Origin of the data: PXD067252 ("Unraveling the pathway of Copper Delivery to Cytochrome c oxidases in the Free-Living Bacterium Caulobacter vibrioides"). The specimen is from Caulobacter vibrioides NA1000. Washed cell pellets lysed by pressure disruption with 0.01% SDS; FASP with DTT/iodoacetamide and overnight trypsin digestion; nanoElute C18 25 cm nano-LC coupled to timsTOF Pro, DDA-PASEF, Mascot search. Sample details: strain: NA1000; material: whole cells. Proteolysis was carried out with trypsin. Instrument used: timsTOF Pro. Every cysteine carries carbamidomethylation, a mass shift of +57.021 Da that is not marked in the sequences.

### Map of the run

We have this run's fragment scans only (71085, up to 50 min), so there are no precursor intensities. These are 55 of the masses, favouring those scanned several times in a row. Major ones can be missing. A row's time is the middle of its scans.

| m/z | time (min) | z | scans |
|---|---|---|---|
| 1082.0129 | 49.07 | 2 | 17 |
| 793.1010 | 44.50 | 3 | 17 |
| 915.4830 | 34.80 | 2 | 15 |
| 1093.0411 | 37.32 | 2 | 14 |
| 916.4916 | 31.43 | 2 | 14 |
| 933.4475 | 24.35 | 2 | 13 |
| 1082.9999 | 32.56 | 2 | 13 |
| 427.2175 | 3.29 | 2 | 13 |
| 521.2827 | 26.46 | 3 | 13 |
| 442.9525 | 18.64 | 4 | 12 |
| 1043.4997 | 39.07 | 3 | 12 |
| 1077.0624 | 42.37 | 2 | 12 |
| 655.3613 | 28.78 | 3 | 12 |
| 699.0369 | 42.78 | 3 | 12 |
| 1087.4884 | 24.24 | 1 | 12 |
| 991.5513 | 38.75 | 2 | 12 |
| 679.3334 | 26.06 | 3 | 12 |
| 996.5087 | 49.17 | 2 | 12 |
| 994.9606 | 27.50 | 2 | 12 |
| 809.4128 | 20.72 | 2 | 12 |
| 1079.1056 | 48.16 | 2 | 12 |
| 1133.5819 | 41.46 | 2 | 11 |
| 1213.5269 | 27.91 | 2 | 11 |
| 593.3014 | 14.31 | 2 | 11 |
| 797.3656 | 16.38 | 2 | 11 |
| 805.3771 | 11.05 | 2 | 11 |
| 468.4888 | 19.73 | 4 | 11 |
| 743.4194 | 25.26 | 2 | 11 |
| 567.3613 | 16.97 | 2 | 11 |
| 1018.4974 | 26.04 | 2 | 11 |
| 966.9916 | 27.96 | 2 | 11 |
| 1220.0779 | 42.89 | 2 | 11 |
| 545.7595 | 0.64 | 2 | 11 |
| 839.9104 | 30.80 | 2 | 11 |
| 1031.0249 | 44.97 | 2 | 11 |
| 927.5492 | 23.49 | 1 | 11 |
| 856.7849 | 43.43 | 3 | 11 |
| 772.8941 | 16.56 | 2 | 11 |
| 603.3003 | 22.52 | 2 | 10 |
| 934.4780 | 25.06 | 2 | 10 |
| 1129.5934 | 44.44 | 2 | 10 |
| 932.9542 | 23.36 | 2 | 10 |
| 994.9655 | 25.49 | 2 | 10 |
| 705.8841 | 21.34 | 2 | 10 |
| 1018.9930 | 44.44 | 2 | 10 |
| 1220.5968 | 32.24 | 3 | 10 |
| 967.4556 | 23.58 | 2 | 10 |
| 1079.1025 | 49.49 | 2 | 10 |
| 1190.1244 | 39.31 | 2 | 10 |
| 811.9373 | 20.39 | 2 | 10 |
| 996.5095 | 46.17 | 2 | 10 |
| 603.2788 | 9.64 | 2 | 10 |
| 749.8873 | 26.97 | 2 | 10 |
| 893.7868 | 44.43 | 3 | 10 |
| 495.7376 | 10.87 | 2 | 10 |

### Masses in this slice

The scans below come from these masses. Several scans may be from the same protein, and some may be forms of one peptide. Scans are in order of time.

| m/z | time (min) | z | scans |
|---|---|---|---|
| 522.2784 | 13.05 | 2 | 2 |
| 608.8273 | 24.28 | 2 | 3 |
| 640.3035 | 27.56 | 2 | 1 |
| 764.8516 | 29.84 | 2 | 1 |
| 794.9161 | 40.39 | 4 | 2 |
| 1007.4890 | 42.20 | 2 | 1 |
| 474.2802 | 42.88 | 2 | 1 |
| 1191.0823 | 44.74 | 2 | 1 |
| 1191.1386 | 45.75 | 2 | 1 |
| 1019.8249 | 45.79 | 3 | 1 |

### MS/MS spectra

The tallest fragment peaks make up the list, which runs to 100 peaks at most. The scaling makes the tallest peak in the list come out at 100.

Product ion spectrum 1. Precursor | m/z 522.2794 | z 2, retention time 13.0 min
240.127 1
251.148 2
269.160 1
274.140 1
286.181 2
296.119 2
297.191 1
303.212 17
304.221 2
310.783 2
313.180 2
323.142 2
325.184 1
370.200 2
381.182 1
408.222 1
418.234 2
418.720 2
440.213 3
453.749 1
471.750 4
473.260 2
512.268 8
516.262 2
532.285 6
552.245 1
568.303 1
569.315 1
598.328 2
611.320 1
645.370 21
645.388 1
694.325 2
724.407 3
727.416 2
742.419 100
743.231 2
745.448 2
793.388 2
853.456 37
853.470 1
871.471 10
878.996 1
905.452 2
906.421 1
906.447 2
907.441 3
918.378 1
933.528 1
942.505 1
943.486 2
Annotated peaks:
mz,ion
303.212,y2 +KR
418.234,y3 +D
532.285,y4 +N
645.370,y5 +L
742.419,y6 +P
871.471,y7 +E
942.505,y8 +A
471.750,y8^2+
512.268,b5
724.407,y6-H2O
853.456,y7-H2O
381.182,b4-H2O
274.140,a3
325.184,PLN internal
440.213,PLND internal
Peptide candidates:
- TAEPLNDKR (very strong, 99%)
From: Toxin protein module HipA (CCNA_00482, A0A0H3C5Z1)

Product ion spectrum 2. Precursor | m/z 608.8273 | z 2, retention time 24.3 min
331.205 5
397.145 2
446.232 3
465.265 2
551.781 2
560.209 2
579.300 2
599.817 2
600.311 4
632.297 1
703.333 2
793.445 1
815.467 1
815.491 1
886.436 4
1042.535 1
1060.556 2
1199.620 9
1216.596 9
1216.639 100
Annotated peaks:
mz,ion
331.205,y3 +GVR
446.232,y4 +D
632.297,y6 +GE
703.333,y7 +A
886.436,b8
1042.535,b10 +GV
599.817,precursor-H2O^2+
600.311,precursor-NH3^2+
1216.639,precursor
Peptide candidates:
- RPFLAGEDGVR (very strong, 99%)
From: Toxin protein module HipA (CCNA_00482, A0A0H3C5Z1)

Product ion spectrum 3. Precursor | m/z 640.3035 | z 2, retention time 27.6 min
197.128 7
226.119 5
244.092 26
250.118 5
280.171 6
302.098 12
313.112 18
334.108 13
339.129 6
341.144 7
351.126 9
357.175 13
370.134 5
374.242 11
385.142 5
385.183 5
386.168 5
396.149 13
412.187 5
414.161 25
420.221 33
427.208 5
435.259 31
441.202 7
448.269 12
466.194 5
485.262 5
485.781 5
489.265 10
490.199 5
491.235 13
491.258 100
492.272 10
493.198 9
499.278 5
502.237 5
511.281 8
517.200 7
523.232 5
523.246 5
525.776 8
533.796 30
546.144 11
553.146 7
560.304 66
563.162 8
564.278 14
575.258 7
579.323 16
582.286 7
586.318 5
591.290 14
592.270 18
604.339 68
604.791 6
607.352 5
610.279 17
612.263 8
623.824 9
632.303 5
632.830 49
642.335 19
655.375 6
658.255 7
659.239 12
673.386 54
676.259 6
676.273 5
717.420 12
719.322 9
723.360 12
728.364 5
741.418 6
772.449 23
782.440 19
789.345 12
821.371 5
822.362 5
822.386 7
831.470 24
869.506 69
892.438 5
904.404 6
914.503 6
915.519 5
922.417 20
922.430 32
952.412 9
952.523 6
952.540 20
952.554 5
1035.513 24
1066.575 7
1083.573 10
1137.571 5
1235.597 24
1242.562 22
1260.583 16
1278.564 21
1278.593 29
Annotated peaks:
mz,ion
420.221,y4
491.258,y5 +A
604.339,y6 +I
717.420,y7 +L
831.470,y8 +N
302.098,b3 +DDA
676.259,b6 +M(+15.99)NL
789.345,b7 +I
914.503,y9-CH4SO
546.144,b5-NH3
612.263,b6-CH4SO
658.255,b6-H2O
659.239,b6-NH3
334.108,DAM(+15.99) internal
Peptide candidates:
- DDAM(+15.99)NLIASSAR (very strong, 99%)
From: Histidine phosphotransferase ChpT (chpT, A0A0H3CDR5)
Likely co-fragmented peptide: DQITTETWER/2 at m/z 639.80, with b2 244.092, b3 357.175, y4 591.290, y7 922.430, y8 1035.513

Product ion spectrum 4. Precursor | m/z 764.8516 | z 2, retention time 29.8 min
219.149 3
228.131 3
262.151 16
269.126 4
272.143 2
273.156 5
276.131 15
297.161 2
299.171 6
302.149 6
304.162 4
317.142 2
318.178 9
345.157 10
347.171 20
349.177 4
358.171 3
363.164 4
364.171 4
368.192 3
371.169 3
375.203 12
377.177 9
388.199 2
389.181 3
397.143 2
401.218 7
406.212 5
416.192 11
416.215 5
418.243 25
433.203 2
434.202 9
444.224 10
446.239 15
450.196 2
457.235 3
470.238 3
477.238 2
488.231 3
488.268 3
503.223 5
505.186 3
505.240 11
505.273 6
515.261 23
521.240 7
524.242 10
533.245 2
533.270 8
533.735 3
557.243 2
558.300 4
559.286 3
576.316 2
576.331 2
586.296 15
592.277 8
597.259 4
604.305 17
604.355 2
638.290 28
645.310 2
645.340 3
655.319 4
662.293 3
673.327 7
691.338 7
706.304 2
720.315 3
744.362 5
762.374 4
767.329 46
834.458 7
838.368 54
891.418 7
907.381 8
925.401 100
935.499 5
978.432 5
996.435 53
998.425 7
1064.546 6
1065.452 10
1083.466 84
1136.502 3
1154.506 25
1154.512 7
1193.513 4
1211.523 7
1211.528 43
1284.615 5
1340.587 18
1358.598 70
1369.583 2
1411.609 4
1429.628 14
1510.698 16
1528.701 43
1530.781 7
Annotated peaks:
mz,ion
262.151,y2 +SR
377.177,y3 +D
524.242,y4 +F
638.290,y5 +N
767.329,y6 +E
838.368,y7 +A
925.401,y8 +S
996.435,y9 +A
1083.466,y10 +S
1154.506,y11 +A
1211.528,y12 +G
1358.598,y13 +F
1429.628,y14 +A
318.178,b3 +VAF
375.203,b4 +G
446.239,b5 +A
533.270,b6 +S
604.305,b7 +A
691.338,b8 +S
762.374,b9 +A
891.418,b10 +E
907.381,y8-H2O
978.432,y9-H2O
1065.452,y10-H2O
1136.502,y11-H2O
1193.513,y12-H2O
597.259,y12-H2O^2+
1340.587,y13-H2O
1411.609,y14-H2O
515.261,b6-H2O
586.296,b7-H2O
673.327,b8-H2O
744.362,b9-H2O
418.243,a5
505.273,a6
576.316,a7
1528.701,precursor
276.131,AFG internal
317.142,ASAS internal
347.171,AFGA internal
363.164,FGAS internal
Peptide candidates:
- VAFGASASAENFDSR (very strong, 99%)
From: Histidine phosphotransferase ChpT (chpT, A0A0H3CDR5)

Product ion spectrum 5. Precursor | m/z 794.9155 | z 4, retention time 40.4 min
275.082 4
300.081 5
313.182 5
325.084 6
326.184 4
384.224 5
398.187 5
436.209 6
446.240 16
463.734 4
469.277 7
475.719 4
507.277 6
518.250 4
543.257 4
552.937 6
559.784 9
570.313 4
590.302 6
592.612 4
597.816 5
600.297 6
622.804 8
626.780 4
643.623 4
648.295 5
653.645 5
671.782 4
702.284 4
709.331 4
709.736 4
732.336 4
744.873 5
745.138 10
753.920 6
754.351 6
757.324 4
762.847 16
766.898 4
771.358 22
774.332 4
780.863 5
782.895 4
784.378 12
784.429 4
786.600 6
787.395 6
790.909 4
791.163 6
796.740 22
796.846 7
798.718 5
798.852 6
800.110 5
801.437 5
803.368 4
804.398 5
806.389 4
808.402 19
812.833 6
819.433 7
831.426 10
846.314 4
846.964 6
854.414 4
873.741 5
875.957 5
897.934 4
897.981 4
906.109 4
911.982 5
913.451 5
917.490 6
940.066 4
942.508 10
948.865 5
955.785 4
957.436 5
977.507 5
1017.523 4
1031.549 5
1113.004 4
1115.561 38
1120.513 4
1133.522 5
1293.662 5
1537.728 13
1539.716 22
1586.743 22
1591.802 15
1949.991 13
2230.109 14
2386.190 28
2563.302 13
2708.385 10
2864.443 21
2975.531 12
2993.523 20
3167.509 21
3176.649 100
Annotated peaks:
mz,ion
446.240,y4
1115.561,y10
622.804,y11^2+ +E
2708.385,y23
2864.443,y25 +GV
313.182,b3 +LAQ
469.277,b5 +GV
1031.549,b18^2+
2975.531,y26-NH3
1293.662,b23-NH3^2+
3176.649,precursor
Peptide candidates:
- LAQGVFAHVRPTLDWQIEPQAMNKPSSR (weak, 60%)
From: Histidine phosphotransferase ChpT (chpT, A0A0H3CDR5), if the peptide is right

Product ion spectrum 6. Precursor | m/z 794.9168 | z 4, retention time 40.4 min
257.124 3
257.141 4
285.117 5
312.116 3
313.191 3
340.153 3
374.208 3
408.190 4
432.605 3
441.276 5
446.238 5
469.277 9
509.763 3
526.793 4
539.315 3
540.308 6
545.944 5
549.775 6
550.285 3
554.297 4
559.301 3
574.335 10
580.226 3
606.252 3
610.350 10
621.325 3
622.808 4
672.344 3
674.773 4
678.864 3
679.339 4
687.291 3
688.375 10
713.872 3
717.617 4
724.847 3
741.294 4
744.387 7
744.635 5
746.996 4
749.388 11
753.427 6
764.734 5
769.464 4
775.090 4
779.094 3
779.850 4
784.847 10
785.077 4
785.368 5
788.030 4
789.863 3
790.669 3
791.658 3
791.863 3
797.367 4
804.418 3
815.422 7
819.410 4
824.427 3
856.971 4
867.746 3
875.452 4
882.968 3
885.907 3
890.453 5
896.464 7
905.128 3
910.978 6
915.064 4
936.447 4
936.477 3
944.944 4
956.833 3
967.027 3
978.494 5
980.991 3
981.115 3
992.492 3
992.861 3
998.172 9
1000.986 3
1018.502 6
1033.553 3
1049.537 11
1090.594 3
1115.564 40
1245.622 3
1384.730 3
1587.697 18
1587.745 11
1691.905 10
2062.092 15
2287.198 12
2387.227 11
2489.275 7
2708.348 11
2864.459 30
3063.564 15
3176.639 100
Annotated peaks:
mz,ion
446.238,y4
574.335,y5 +K
688.375,y6 +N
819.410,y7 +M
890.453,y8 +A
1018.502,y9 +Q
509.763,y9^2+
1115.564,y10 +P
622.808,y11^2+ +E
679.339,y12^2+ +I
1000.986,y17^2+
1049.537,y18^2+ +P
785.077,y20^3+ +VR
1245.622,y21^2+ +H
2708.348,y23 +FA
936.477,y24^3+ +V
2864.459,y25 +G
998.172,y26^3+ +Q
3063.564,y27 +A
313.191,b3 +LAQ
469.277,b5 +GV
824.427,b8 +FAH
540.308,b10^2+ +VR
753.427,b14^2+
1691.905,b15 +W
967.027,b17^2+ +QI
2062.092,b18 +E
2287.198,b20 +PQ
2489.275,b22 +AM
549.775,y10-NH3^2+
992.492,y17-NH3^2+
790.669,precursor-NH3^4+
3176.639,precursor
257.124,AQG internal
Peptide candidates:
- LAQGVFAHVRPTLDWQIEPQAMNKPSSR (very strong, 99%)
From: Histidine phosphotransferase ChpT (chpT, A0A0H3CDR5)

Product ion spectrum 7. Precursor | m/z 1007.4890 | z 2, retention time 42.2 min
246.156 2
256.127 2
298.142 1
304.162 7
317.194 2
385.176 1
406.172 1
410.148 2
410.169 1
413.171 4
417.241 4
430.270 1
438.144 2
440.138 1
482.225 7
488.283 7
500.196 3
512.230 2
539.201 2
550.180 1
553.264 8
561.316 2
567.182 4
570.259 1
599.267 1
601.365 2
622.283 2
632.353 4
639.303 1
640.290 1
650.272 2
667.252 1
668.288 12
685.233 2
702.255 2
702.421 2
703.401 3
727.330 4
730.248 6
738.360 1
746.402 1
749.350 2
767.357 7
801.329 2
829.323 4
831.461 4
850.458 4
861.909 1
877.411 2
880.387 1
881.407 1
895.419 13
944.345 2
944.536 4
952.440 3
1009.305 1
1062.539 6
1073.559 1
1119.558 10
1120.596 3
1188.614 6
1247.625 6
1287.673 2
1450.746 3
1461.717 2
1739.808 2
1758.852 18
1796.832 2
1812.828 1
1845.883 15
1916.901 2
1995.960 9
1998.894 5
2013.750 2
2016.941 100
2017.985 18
Annotated peaks:
mz,ion
246.156,y2 +AR
317.194,y3 +A
430.270,y4 +L
561.316,y5 +M
632.353,y6 +A
703.401,y7 +A
850.458,y8 +F
1062.539,y10 +PD
1119.558,y11 +G
1247.625,y12 +Q
1461.717,y14 +DV
1758.852,y17 +PEA
1845.883,y18 +S
1916.901,y19 +A
256.127,b3 +PAS
482.225,b5 +PE
553.264,b6 +A
668.288,b7 +D
767.357,b8 +V
895.419,b9 +Q
952.440,b10 +G
650.272,b7-H2O
749.350,b8-H2O
877.411,b9-H2O
640.290,a7
298.142,PEA internal
Peptide candidates:
- PASPEADVQGPDFAAMLAAR (very strong, 99%)
From: Histidine phosphotransferase ChpT (chpT, A0A0H3CDR5)

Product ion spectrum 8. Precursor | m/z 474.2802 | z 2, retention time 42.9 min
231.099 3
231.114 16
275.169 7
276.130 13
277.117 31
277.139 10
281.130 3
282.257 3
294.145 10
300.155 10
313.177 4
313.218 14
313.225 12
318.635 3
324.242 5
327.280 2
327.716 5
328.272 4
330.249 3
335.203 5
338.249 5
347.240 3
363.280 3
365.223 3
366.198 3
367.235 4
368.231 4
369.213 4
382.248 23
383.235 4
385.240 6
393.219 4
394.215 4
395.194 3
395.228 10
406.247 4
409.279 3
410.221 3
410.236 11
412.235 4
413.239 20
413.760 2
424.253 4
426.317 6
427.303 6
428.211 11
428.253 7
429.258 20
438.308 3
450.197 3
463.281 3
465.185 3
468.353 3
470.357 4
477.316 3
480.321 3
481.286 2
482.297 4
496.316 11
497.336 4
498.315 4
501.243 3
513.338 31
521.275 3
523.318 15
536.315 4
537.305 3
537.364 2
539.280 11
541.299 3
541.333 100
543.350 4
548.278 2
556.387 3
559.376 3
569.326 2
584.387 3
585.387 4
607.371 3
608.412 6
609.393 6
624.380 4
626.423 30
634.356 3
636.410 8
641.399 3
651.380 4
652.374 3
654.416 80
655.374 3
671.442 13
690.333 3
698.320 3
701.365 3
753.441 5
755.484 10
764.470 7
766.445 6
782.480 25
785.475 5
Annotated peaks:
mz,ion
294.145,y2 +QF
313.225,b3 +KLA
428.253,b4 +D
541.333,b5 +L
654.416,b6 +L
327.716,b6^2+
782.480,b7 +Q
277.117,y2-NH3
410.236,b4-H2O
523.318,b5-H2O
636.410,b6-H2O
764.470,b7-H2O
383.235,b7-NH3^2+
513.338,a5
626.423,a6
300.155,LAD internal
413.239,LADL internal
Peptide candidates:
- KLADLLQF (strong, 95%)
From: Histidine phosphotransferase ChpT (chpT, A0A0H3CDR5)

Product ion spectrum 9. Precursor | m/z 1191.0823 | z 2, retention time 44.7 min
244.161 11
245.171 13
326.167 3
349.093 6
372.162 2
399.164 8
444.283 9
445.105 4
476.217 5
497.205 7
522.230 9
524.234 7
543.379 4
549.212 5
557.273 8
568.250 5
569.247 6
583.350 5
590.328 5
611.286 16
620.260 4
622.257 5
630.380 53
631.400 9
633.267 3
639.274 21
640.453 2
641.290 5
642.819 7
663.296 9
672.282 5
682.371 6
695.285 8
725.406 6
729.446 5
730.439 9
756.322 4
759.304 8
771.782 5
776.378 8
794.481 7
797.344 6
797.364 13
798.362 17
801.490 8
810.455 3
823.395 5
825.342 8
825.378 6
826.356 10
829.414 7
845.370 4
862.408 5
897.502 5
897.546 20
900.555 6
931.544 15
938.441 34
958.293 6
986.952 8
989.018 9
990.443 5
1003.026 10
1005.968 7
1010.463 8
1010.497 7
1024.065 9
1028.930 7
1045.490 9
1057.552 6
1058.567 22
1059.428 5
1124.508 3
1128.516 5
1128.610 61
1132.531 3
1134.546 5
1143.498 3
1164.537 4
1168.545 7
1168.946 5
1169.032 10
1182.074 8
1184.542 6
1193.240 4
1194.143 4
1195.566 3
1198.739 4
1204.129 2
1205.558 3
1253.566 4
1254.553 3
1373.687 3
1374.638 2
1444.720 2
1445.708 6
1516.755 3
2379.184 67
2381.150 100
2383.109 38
Annotated peaks:
mz,ion
444.283,y4
630.380,y6 +SV
729.446,y7 +V
897.546,y9 +PA
1057.552,y10 +C
1128.610,y11 +A
497.205,b4
568.250,b5 +A
639.274,b6 +A
825.342,b7 +W
938.441,b8 +L
1124.508,b10 +AD
1253.566,b11 +E
611.286,a6
797.364,a7
1182.074,precursor-H2O^2+
2381.150,precursor
Peptide candidates:
- FAYDAAWLADEACPAVSVSLPK (very strong, 99%)
From: Toxin protein module HipA (CCNA_00482, A0A0H3C5Z1)

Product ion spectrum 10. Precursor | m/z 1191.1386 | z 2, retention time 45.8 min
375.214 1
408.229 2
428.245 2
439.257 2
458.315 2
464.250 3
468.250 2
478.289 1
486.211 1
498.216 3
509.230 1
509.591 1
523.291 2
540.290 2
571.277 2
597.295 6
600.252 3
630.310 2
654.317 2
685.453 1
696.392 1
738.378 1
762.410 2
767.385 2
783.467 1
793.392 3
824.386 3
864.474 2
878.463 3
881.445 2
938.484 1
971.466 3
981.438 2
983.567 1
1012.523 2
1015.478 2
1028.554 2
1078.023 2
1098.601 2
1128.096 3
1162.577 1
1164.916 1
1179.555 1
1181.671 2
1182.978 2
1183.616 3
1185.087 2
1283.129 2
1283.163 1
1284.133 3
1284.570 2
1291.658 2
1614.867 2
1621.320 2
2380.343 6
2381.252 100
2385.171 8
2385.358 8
Annotated peaks:
mz,ion
458.315,y4
685.453,y6 +LN
1614.867,y15
468.250,b5
597.295,b6 +E
654.317,b7 +G
881.445,b10 +LGG
Peptide candidates:
- GEPLAEGLGGPWVQAAYLNALVR (strong, 90%)
From: Histidine phosphotransferase ChpT (chpT, A0A0H3CDR5)

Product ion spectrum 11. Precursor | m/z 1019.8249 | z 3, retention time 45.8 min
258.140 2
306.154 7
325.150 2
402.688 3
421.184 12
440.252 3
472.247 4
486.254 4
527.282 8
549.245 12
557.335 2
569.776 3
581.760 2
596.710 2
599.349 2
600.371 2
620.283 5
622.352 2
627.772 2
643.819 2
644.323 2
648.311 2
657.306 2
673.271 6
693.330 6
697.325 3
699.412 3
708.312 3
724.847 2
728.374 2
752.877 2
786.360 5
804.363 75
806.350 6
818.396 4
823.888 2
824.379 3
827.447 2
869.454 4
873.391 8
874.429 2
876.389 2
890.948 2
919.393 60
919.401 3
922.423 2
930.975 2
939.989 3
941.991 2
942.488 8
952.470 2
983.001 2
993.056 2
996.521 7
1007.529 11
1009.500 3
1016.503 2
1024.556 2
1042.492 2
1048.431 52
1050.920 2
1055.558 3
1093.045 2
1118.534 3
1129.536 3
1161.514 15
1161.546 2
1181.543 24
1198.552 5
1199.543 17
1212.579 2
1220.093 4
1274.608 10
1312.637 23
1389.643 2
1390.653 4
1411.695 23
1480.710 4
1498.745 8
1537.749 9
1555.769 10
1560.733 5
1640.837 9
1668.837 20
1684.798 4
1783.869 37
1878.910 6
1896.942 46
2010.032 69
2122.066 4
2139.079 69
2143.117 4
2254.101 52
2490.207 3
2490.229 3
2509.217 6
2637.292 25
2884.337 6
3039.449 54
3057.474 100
Annotated peaks:
mz,ion
306.154,y2 +MR
421.184,y3 +D
549.245,y4 +Q
620.283,y5 +A
804.363,y7 +PS
402.688,y7^2+
919.393,y8 +D
1048.431,y9 +E
1161.514,y10 +L
1274.608,y11 +L
1389.643,y12 +D
823.888,y15^2+ +SGL
1093.045,y21^2+
673.271,b5
786.360,b6 +I
873.391,b7 +S
1199.543,b11
1312.637,b12 +I
1411.695,b13 +V
1498.745,b14 +S
1555.769,b15 +G
1668.837,b16 +L
1783.869,b17 +D
1896.942,b18 +L
2010.032,b19 +L
2139.079,b20 +E
2254.101,b21 +D
2509.217,b24 +PSA
2637.292,b25 +Q
1181.543,b11-H2O
1480.710,b14-H2O
1537.749,b15-H2O
1878.910,b18-H2O
939.989,b18-H2O^2+
996.521,b19-H2O^2+
1118.534,b21-H2O^2+
1640.837,a16
3057.474,precursor
440.252,PASAI internal
Peptide candidates:
- LCHDFISPASAIVSGLDLLEDPSAQDMR (very strong, 99%)
From: Histidine phosphotransferase ChpT (chpT, A0A0H3CDR5)

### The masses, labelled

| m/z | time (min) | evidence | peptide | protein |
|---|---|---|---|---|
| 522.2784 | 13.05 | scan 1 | TAEPLNDKR | Toxin protein module HipA (A0A0H3C5Z1) |
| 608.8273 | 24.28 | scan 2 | RPFLAGEDGVR | Toxin protein module HipA (A0A0H3C5Z1) |
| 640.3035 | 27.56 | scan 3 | DDAM(+15.99)NLIASSAR | chpT |
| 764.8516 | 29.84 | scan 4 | VAFGASASAENFDSR | chpT |
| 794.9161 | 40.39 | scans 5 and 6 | LAQGVFAHVRPTLDWQIEPQAMNKPSSR | chpT |
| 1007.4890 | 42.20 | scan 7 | PASPEADVQGPDFAAMLAAR | chpT |
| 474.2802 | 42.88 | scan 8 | KLADLLQF | chpT |
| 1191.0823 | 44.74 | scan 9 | FAYDAAWLADEACPAVSVSLPK | Toxin protein module HipA (A0A0H3C5Z1) |
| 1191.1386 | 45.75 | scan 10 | GEPLAEGLGGPWVQAAYLNALVR | chpT |
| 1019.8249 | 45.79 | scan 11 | LCHDFISPASAIVSGLDLLEDPSAQDMR | chpT |

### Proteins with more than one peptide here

- Scans 1, 2 and 9: 3 peptides of Toxin protein module HipA (CCNA_00482, A0A0H3C5Z1). These scans cover residues 29-50, 120-128 and 139-149 of its 423 residues.
- Scans 3, 4, 6, 7, 8, 10 and 11: 7 peptides of Histidine phosphotransferase ChpT (chpT, A0A0H3CDR5). These scans cover residues 11-78, 81-95, 100-127 and 180-202 of its 225 residues. Scan 5 may belong here too.